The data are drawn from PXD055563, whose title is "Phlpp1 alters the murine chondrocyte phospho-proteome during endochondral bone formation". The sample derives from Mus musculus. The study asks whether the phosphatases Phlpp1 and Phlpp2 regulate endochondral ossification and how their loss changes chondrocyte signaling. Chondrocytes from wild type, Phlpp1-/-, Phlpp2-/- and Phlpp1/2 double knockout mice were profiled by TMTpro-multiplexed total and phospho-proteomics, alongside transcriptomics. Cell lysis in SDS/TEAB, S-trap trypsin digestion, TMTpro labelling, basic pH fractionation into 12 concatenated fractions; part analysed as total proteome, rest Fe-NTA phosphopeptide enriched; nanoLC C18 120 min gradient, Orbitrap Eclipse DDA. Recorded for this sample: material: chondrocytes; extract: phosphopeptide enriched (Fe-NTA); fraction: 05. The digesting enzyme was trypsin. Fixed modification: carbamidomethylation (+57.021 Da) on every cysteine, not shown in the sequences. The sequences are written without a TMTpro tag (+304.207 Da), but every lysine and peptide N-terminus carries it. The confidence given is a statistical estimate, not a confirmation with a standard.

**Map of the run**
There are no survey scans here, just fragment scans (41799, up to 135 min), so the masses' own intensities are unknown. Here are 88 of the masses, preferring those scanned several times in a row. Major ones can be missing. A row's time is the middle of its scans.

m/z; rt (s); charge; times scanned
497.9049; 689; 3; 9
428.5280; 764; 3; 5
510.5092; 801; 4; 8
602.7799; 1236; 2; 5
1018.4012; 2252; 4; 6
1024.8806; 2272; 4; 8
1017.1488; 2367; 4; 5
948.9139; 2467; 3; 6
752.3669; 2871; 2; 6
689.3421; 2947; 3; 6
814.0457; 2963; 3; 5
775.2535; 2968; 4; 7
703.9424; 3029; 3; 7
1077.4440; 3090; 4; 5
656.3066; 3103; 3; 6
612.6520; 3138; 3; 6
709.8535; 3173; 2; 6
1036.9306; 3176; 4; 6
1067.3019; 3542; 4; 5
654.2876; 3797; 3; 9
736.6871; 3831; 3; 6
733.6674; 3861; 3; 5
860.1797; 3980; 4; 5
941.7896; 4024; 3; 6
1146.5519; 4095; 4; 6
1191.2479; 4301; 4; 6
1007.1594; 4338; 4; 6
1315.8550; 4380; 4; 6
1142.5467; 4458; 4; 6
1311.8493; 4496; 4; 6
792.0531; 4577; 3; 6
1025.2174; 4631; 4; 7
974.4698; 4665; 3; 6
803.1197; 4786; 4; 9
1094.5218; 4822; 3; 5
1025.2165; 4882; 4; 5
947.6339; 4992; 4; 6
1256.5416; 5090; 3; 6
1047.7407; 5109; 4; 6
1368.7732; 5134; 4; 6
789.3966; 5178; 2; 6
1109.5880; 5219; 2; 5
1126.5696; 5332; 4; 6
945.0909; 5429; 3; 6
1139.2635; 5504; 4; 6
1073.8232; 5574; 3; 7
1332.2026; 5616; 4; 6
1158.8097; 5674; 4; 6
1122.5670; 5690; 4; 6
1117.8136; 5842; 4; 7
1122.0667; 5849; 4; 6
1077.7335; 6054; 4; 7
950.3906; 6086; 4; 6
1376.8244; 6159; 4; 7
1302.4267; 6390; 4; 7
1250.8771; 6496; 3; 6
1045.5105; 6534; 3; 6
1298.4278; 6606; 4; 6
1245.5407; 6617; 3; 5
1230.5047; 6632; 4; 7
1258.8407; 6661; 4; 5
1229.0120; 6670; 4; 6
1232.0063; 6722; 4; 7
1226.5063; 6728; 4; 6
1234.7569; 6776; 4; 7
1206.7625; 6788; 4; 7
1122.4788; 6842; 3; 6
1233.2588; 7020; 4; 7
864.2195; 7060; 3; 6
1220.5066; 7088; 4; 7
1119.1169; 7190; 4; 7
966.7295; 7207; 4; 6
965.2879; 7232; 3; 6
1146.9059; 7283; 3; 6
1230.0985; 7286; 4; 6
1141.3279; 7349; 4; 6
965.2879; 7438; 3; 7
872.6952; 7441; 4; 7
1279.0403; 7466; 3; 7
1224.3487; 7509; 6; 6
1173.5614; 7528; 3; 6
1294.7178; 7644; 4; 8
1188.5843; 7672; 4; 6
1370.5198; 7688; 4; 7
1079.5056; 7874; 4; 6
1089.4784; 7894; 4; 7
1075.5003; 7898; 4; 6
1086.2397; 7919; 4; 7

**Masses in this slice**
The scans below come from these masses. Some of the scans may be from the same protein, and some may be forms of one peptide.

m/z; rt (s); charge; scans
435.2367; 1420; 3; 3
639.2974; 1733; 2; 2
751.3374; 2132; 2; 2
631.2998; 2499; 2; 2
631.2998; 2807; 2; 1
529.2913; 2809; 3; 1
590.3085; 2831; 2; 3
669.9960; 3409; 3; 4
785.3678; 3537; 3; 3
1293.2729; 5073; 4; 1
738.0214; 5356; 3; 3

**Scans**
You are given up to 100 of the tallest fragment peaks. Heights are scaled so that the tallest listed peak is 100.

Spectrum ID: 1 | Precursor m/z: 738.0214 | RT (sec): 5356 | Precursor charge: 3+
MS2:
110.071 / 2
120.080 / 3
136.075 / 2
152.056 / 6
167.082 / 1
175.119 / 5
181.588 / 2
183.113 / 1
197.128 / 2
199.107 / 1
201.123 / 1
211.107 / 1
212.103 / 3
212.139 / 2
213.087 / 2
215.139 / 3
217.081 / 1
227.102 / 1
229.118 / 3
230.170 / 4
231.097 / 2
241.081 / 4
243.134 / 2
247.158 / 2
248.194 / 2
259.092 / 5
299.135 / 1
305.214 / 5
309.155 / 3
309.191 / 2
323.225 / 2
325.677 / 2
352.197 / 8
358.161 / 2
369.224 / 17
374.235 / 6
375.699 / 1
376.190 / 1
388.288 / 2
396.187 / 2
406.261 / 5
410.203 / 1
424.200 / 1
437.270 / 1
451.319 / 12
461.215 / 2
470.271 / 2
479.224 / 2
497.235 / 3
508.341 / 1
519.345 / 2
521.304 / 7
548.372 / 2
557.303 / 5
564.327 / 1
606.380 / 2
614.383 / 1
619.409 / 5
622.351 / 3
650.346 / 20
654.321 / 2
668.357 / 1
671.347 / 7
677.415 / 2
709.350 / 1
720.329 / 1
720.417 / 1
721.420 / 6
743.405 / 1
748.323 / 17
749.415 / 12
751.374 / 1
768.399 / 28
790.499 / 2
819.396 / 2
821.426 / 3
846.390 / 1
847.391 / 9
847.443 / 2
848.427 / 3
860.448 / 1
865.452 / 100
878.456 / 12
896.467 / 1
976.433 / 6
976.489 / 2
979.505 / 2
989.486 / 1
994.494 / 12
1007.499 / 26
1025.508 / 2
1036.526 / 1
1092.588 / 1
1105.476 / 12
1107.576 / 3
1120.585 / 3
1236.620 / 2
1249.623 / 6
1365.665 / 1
Ions assigned: y1 +R = 175.119 | y3 +PP = 369.224 | y4 +T = 470.271 | y5 +S = 557.303 | y6 +N = 671.347 | y7 +P = 768.399 | y8 +P = 865.452 | y9 +E = 994.494 | y10 +I = 1107.576 | y11 +E = 1236.620 | y12 +E = 1365.665 | b3 +S(ph)FE = 748.323 | b4 +V = 847.391 | b5 +E = 976.433 | b6 +E = 1105.476 | y3-17 = 352.197 | y6-17 = 654.321 | y7-17 = 751.374 | y7-18^2 = 375.699 | y7-17^2 = 376.190 | y8-18 = 847.443 | y8-17 = 848.427 | y9-18 = 976.489 | b2-98 = 521.304 | b3-98 = 650.346 | b4-98 = 749.415 | b5-98 = 878.456 | b6-98 = 1007.499 | b7-98 = 1120.585 | b8-98 = 1249.623 | a3 = 720.329 | a4 = 819.396 | internal TP = 199.107 | internal EV-28 = 201.123 | internal EV-18 = 211.107 | internal PN = 212.103 | internal EI-28 = 215.139 | internal EP = 227.102 | internal EV = 229.118 | internal EE-28 = 231.097 | internal EE-18 = 241.081 | internal EI = 243.134 | internal EE = 259.092 | internal PNS = 299.135 | internal PPN = 309.155 | internal EVE = 358.161 | internal PPNS = 396.187 | internal PPNST = 497.235 | imm. F = 120.080 | intact tag = 305.214
Best match: S(ph)FEVEEIEPPNSTPPR (99%)
Protein: Septin-9 (Septin9, Q80UG5)

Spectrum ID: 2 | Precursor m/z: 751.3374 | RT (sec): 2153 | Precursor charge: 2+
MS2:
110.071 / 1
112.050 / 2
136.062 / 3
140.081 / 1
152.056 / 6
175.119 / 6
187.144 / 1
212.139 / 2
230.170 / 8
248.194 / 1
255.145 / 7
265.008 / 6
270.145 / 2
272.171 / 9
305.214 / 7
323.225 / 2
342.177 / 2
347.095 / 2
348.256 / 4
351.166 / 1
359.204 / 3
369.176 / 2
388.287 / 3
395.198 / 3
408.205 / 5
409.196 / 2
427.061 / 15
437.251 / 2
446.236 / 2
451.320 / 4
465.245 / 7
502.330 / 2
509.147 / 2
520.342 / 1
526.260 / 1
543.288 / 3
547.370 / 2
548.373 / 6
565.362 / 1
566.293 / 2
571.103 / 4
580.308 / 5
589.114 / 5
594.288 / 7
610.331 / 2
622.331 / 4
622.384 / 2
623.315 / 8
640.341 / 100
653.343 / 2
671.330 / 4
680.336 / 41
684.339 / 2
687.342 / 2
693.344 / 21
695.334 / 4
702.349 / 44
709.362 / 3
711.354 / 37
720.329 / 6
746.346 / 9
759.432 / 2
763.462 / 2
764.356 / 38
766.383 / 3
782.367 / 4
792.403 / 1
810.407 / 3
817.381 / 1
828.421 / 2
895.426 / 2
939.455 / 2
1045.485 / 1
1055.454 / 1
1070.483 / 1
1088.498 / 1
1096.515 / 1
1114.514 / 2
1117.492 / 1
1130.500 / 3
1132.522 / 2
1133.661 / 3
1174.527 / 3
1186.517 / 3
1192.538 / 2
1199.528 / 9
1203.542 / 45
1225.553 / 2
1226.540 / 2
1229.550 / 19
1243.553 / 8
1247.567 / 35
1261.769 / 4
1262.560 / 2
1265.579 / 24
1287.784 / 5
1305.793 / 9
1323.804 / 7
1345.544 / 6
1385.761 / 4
Ions assigned: y1 +R = 175.119 | y2 +P = 272.171 | y3 +S = 359.204 | y4 +S = 446.236 | y5 +P = 543.288 | y6 +P = 640.341 | b1 +C = 465.245 | b2 +E = 594.288 | b3 +T = 695.334 | y2-17 = 255.145 | y3-17 = 342.177 | y5-17 = 526.260 | y6-18 = 622.331 | y6-17 = 623.315 | y7-98 = 709.362 | y8-98 = 810.407 | y9-98 = 939.455 | b4-98 = 764.356 | b7-98 = 1045.485 | b8-98 = 1132.522 | a1 = 437.251 | a2 = 566.293 | precursor-98^2 = 702.349 | internal PPSS = 369.176 | intact tag = 305.214
Best match: CETS(ph)PPSSPR (99%)
Protein: Liprin-alpha 1 (Ppfia1, B8QI33)

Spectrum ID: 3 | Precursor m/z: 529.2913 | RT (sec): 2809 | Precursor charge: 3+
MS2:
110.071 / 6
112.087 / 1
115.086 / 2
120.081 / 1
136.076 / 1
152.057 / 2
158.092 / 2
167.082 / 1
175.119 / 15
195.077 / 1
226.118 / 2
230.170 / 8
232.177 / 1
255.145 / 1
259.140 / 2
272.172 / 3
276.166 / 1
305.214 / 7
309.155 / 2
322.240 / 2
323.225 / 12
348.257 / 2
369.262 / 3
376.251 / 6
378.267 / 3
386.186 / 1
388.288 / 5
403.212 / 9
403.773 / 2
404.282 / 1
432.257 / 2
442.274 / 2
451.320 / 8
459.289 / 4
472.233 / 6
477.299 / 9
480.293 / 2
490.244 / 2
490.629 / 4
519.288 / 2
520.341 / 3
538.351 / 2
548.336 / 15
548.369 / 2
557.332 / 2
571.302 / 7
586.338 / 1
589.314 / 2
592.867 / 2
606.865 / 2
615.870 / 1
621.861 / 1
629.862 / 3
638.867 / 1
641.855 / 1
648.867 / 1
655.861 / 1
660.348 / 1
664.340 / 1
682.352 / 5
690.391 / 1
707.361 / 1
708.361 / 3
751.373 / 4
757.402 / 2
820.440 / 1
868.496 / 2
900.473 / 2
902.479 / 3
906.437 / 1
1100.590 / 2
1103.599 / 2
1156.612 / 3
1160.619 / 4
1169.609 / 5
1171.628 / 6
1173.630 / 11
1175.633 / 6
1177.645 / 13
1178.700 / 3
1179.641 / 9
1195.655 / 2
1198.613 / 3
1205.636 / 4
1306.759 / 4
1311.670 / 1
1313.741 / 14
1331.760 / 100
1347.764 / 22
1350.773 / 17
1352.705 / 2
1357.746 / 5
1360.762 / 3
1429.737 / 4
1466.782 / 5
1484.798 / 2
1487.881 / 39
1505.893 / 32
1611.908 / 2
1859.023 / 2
Ions assigned: y1 +R = 175.119 | y2 +T = 276.166 | y4 +GV = 432.257 | y5 +S = 519.288 | y6 +Y = 682.352 | b1^2 +K = 369.262 | y1-17 = 158.092 | y2-17 = 259.140 | y6-18 = 664.340 | y7-98 = 751.373 | b2-98^2 = 403.773 | b5-98^2 = 557.332 | b6-98^2 = 606.865 | imm. R-17 = 112.087 | imm. Y = 136.076 | intact tag = 305.214
Best match: KS(ph)YSGVTR (90%)
Protein: Septin-9 (Septin9, Q80UG5)

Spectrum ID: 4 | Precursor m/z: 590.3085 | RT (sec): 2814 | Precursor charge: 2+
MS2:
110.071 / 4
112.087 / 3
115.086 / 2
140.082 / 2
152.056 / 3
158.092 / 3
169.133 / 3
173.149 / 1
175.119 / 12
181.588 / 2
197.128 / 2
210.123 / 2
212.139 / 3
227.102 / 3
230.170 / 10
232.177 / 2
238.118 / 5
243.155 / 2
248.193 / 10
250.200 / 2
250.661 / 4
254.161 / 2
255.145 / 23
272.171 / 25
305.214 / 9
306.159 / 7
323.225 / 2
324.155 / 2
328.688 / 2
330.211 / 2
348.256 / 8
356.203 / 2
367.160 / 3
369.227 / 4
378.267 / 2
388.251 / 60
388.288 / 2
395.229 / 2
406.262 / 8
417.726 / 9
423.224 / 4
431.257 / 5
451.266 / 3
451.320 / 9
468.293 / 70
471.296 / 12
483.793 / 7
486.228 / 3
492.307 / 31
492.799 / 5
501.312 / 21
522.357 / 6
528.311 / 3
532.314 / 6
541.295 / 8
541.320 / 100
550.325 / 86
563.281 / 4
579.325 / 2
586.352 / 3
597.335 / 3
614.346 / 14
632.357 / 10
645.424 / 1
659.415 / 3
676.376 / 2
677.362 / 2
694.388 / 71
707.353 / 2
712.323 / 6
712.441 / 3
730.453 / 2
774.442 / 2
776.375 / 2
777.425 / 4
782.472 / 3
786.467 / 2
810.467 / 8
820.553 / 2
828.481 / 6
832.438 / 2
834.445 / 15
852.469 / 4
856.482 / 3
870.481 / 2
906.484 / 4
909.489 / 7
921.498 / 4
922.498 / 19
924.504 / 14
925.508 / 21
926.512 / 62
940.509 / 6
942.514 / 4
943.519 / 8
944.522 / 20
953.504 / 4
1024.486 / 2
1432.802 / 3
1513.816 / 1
Ions assigned: y1 +R = 175.119 | y2 +P = 272.171 | y4 +PV = 468.293 | y5 +E = 597.335 | y6 +P = 694.388 | b1 +T(ph) = 486.228 | b3 +PE = 712.323 | y1-17 = 158.092 | y2-18 = 254.161 | y2-17 = 255.145 | y4-17 = 451.266 | y5-18 = 579.325 | y6-18 = 676.376 | y6-17 = 677.362 | b3-98 = 614.346 | b5-98 = 810.467 | precursor-98^2 = 541.320 | internal PEP = 324.155 | internal PEPV = 423.224 | imm. R-17 = 112.087 | intact tag = 305.214
Best match: T(ph)PEPVPR (99%)
Protein: Septin-9 (Septin9, Q80UG5)

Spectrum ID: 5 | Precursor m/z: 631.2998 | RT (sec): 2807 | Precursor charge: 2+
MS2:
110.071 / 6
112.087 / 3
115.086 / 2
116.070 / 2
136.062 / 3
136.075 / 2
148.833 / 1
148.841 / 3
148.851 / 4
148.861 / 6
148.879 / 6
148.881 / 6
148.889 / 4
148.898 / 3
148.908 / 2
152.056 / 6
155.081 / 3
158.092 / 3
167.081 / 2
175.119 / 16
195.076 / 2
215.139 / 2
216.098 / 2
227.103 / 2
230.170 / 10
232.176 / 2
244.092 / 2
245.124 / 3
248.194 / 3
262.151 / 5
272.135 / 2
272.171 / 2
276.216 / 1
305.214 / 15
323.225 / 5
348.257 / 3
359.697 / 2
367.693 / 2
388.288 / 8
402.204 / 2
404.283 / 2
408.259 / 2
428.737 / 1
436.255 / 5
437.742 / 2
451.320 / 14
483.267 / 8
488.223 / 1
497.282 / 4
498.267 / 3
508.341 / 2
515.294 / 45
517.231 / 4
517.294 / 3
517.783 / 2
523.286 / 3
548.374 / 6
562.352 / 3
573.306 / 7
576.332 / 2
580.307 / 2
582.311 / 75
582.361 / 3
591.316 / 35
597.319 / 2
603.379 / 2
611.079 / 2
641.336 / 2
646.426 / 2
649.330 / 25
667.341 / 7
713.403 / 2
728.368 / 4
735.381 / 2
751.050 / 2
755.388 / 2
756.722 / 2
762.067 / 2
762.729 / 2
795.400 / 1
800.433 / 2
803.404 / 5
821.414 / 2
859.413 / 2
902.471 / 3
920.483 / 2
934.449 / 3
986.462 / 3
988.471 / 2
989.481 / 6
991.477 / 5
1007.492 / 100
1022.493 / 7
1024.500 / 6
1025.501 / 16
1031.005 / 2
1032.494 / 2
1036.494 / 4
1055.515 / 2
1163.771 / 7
Ions assigned: y1 +R = 175.119 | y2 +S = 262.151 | y5 +PGV = 515.294 | b1 +M = 436.255 | b2 +S = 523.286 | b3 +G = 580.307 | y1-17 = 158.092 | y2-17 = 245.124 | y5-18 = 497.282 | y5-17 = 498.267 | y7-98 = 641.336 | y8-98 = 728.368 | b4-98 = 649.330 | b6-98 = 803.404 | b7-98 = 902.471 | a1 = 408.259 | precursor-98^2 = 582.311 | imm. R-17 = 112.087 | intact tag = 305.214
Best match: MSGS(ph)PGVSR (99%)
Protein: Splicing factor, suppressor of white-apricot homolog (Sfswap, Q3USH5)

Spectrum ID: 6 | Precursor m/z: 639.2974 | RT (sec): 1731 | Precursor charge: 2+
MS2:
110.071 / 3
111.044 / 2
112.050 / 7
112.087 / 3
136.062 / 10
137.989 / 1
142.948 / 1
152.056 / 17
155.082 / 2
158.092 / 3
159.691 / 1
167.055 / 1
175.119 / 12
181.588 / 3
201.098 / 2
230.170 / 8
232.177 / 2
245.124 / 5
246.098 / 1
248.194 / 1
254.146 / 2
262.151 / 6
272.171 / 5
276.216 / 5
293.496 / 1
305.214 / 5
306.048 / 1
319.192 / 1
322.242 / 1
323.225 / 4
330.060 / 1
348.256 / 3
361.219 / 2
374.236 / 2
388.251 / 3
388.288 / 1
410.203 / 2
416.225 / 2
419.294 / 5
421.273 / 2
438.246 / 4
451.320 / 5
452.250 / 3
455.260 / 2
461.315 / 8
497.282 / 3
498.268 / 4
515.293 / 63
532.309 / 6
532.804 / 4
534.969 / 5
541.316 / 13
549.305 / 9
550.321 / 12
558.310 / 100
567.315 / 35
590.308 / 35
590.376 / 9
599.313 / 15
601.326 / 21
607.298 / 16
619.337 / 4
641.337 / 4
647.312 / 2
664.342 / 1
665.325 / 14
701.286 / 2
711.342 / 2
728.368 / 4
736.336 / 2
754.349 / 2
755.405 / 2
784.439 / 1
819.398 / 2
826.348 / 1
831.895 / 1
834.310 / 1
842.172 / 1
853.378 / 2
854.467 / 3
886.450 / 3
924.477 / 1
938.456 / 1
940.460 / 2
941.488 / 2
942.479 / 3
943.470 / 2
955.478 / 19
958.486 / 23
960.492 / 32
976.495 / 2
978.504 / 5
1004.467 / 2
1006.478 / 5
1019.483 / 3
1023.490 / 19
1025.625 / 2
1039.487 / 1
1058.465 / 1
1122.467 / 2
Compared with scan 5, the neutral mass is about 16.00 Da heavier. The peaks in common include scan 5's y1, y2 and y5. Shifted by that mass: scan 5's b1 to 452.250.
Ions assigned: y1 +R = 175.119 | y2 +S = 262.151 | y3 +V = 361.219 | y5 +PG = 515.293 | y8 +SGS(ph) = 826.348 | b1 +M(ox) = 452.250 | y1-17 = 158.092 | y2-17 = 245.124 | y5-18 = 497.282 | y5-17 = 498.268 | y7-98 = 641.337 | y8-98 = 728.368 | b4-98 = 665.325 | b6-98 = 819.398 | b6-64 = 853.378 | precursor-98^2 = 590.308 | precursor-64^2 = 607.298 | imm. R-17 = 112.087 | intact tag = 305.214
Best match: M(ox)SGS(ph)PGVSR (98%)
Protein: Splicing factor, suppressor of white-apricot homolog (Sfswap, Q3USH5)

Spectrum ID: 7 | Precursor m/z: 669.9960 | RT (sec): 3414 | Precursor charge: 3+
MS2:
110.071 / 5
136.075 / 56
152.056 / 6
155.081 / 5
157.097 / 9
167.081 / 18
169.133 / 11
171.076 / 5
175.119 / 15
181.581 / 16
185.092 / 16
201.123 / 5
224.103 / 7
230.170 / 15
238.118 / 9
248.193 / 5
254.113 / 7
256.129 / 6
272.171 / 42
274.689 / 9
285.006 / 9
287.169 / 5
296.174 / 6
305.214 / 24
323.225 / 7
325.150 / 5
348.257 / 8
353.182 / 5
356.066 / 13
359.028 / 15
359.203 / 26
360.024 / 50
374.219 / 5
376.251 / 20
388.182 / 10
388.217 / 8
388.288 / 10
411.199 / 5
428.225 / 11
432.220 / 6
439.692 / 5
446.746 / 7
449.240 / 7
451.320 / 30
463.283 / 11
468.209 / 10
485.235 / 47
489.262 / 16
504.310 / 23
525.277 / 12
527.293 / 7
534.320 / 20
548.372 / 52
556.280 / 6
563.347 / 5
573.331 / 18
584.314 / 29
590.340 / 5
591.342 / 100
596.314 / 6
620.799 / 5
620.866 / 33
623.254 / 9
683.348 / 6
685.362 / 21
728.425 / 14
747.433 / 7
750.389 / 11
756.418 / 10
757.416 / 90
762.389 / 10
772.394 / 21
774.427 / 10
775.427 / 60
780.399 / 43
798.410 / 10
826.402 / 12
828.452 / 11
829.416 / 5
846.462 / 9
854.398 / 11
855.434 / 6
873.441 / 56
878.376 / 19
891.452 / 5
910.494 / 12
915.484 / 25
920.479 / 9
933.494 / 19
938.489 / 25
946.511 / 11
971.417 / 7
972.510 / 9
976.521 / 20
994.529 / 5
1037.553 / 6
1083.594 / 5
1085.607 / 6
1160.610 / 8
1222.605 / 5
Ions assigned: y1 +R = 175.119 | y3 +PS = 359.203 | y9 = 971.417 | b1 +A = 376.251 | b2 +Q = 504.310 | b3 +S = 591.342 | b5 +PS = 775.427 | b6 +Y = 938.489 | b7 +V = 1037.553 | y4-98 = 428.225 | y5-98 = 527.293 | y6-98 = 584.314 | y7-98 = 685.362 | y8-98 = 772.394 | y9-98 = 873.441 | y10-98 = 972.510 | y12-98 = 1222.605 | b3-18 = 573.331 | b5-18 = 757.416 | b6-18 = 920.479 | a1 = 348.257 | a3 = 563.347 | a5 = 747.433 | a6 = 910.494 | imm. Y = 136.075 | intact tag = 305.214
Best match: AQSPSYVTSTGVS(ph)PSR (98%)
Protein: Plakophilin-4 (Pkp4, Q68FH0)

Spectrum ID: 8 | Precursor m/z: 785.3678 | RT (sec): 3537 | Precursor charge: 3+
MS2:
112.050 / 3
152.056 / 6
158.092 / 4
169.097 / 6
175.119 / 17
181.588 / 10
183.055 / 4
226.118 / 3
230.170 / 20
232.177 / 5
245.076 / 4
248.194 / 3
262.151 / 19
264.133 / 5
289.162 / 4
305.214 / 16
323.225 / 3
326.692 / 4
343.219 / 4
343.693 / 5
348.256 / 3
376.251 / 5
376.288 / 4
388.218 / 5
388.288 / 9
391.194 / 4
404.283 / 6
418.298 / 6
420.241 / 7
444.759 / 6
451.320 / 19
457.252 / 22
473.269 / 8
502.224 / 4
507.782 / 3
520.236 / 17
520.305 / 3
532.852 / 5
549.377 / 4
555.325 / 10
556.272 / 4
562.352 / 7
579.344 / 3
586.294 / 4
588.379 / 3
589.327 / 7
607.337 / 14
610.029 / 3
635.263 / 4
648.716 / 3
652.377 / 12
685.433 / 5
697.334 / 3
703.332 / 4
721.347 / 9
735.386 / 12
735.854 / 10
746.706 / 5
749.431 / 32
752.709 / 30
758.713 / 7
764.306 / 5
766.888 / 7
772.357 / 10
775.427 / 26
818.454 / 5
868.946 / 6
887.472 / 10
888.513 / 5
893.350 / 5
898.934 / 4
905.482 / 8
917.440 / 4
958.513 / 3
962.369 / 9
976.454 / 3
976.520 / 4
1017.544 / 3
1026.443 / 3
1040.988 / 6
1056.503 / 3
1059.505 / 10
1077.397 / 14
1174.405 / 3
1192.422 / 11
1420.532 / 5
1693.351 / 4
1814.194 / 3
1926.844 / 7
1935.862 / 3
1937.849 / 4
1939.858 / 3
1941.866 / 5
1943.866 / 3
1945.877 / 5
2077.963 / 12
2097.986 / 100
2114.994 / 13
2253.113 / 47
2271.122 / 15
Ions assigned: y1 +R = 175.119 | y2 +S = 262.151 | y3 +E = 391.194 | y4 +E = 520.236 | y5 +D = 635.263 | y6 +E = 764.306 | y7 +E = 893.350 | b1 +V = 404.283 | b4^2 +KLD = 532.852 | y1-17 = 158.092 | y4-18 = 502.224 | y8-98 = 962.369 | y9-98 = 1077.397 | y10-98 = 1192.422 | y12-98 = 1420.532 | b10-98^2 = 868.946 | b11-18 = 1945.877 | a1 = 376.288 | precursor-98^3 = 752.709 | intact tag = 305.214
Best match: VKLDDDS(ph)EEDEESR (99%)
Protein: Splicing factor, suppressor of white-apricot homolog (Sfswap, Q3USH5)

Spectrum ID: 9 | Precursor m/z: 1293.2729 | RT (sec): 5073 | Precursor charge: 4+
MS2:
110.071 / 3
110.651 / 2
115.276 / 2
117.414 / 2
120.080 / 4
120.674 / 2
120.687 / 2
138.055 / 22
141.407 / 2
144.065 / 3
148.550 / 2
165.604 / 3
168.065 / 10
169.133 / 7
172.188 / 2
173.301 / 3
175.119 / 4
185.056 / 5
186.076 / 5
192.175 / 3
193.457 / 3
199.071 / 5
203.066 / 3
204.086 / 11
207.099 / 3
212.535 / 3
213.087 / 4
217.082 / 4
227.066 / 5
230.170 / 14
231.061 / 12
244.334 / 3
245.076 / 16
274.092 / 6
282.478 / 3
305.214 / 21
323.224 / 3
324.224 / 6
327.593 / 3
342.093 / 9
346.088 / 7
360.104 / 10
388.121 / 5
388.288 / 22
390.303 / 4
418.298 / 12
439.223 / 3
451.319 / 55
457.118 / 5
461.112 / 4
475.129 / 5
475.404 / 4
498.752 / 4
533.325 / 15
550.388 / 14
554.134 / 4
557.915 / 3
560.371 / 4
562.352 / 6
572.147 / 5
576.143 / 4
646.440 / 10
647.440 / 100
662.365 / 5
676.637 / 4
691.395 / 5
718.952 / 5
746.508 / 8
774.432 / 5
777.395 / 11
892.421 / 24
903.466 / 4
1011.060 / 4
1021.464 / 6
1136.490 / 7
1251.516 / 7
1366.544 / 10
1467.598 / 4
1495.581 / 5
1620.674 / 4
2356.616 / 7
Ions assigned: y1 +K = 451.319 | y2 +V = 550.388 | y3 +P = 647.440 | y3^2 = 324.224 | y4 +V = 746.508 | y7^2 +EEK = 718.952 | b1 +L = 418.298 | b2 +D = 533.325 | b3 +E = 662.365 | b4 +D = 777.395 | b5 +D = 892.421 | b6 +E = 1021.464 | b7 +D = 1136.490 | b8 +D = 1251.516 | b9 +D = 1366.544 | b10 +E = 1495.581 | a1 = 390.303 | a10 = 1467.598 | internal DD-28 = 203.066 | internal DE-28 = 217.082 | internal DE-18 = 227.066 | internal DD = 231.061 | internal DE = 245.076 | internal DED-18 = 342.093 | internal DDD = 346.088 | internal DED = 360.104 | internal DDDD = 461.112 | internal DEDD = 475.129 | internal EK = 562.352 | internal EEK = 691.395 | imm. F = 120.080 | intact tag = 305.214
Best match: LDEDDEDDDEDDEDDEDDDDDDFDEEET(ph)EEKVPVK (90%)
Protein: Nucleophosmin (Npm1, Q61937)

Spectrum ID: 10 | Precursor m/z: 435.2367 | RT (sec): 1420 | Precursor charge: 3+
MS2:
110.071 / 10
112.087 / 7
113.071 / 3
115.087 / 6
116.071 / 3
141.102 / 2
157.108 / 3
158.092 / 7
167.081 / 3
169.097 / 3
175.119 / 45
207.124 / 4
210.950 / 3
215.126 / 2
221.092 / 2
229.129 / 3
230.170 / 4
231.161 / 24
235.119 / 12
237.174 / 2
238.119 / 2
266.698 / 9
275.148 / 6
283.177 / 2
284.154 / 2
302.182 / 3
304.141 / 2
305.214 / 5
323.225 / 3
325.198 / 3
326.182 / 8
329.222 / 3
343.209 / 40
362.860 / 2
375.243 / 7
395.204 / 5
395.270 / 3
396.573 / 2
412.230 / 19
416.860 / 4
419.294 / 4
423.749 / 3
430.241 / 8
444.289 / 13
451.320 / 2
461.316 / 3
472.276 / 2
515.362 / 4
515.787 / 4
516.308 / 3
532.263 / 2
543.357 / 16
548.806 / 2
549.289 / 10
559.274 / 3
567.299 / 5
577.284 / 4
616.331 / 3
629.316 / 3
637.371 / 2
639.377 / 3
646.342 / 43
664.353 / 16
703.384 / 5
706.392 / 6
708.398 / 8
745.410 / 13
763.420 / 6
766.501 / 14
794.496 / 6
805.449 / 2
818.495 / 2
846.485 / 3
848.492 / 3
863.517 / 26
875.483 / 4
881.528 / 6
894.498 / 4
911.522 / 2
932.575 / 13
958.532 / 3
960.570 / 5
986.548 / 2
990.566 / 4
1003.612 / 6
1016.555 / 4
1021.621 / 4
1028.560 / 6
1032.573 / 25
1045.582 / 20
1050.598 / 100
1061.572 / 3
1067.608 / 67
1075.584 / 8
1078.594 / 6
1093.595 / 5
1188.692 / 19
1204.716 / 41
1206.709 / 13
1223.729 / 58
Ions assigned: y1 +R = 175.119 | y3 +PA = 343.209 | b1 +R = 461.316 | b1^2 = 231.161 | b3^2 +VP = 329.222 | b4 +H = 794.496 | y1-18 = 157.108 | y1-17 = 158.092 | y2-17 = 229.129 | y3-18 = 325.198 | y3-17 = 326.182 | y4-98 = 412.230 | y5-98 = 549.289 | y5-98^2 = 275.148 | y6-98 = 646.342 | y7-98 = 745.410 | b2-17 = 543.357 | b5-98 = 863.517 | b6-98 = 960.570 | b7-98^2 = 516.308 | a4 = 766.501 | imm. H = 110.071 | imm. R-17 = 112.087 | intact tag = 305.214
Best match: RVPHS(ph)PAR (99%)
Protein: Liprin-alpha 1 (Ppfia1, B8QI33)

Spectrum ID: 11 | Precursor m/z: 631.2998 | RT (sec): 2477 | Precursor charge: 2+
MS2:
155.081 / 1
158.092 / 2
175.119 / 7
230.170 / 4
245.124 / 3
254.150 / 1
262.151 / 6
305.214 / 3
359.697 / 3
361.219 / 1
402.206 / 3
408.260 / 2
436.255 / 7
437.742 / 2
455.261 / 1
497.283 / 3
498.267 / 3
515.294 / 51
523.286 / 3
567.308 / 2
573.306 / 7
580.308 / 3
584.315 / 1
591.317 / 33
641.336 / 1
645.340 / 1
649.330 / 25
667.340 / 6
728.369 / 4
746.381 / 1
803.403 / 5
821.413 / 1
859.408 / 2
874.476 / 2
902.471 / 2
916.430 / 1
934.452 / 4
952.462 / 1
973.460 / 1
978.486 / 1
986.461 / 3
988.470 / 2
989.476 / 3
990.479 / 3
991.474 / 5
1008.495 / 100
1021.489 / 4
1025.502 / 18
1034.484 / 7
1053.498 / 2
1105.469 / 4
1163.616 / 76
Same precursor as scan 5, but 5 min earlier. Shared peaks include scan 5's b1, b2, b3, y1, y2 and y5.
Ions assigned: y1 +R = 175.119 | y2 +S = 262.151 | y3 +V = 361.219 | y5 +PG = 515.294 | b1 +M = 436.255 | b2 +S = 523.286 | b3 +G = 580.308 | y1-17 = 158.092 | y2-17 = 245.124 | y5-18 = 497.283 | y5-17 = 498.267 | y6-98 = 584.315 | y7-98 = 641.336 | y8-98 = 728.369 | b4-98 = 649.330 | b5-98 = 746.381 | b6-98 = 803.403 | b7-98 = 902.471 | a1 = 408.260 | internal PGV = 254.150 | intact tag = 305.214
Best match: MSGS(ph)PGVSR (99%)
Protein: Splicing factor, suppressor of white-apricot homolog (Sfswap, Q3USH5)

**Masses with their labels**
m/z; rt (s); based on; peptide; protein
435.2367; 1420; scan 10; RVPHS(ph)PAR; Ppfia1
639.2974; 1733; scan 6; M(ox)SGS(ph)PGVSR; Sfswap
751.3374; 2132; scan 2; CETS(ph)PPSSPR; Ppfia1
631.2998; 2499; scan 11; MSGS(ph)PGVSR; Sfswap
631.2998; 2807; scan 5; MSGS(ph)PGVSR; Sfswap
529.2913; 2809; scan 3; KS(ph)YSGVTR; Septin9
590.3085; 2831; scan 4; T(ph)PEPVPR; Septin9
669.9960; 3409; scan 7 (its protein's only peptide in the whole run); AQSPSYVTSTGVS(ph)PSR; Pkp4 (rests on one peptide)
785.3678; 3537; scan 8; VKLDDDS(ph)EEDEESR; Sfswap
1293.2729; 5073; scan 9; LDEDDEDDDEDDEDDEDDDDDDFDEEET(ph)EEKVPVK; Npm1
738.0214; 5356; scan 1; S(ph)FEVEEIEPPNSTPPR; Septin9

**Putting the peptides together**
- Scans 1, 3 and 4: 3 peptides of Septin-9 (Septin9, Q80UG5). These scans cover residues 3-10, 30-45 and 143-149 of its 583 residues.
- Scans 2 and 10: 2 peptides of Liprin-alpha 1 (Ppfia1, B8QI33). These scans cover residues 728-735 and 772-781 of its 1267 residues.
- Scans 5, 6, 8 and 11: 2 peptides of Splicing factor, suppressor of white-apricot homolog (Sfswap, Q3USH5). These scans cover residues 595-608 and 828-836 of its 945 residues.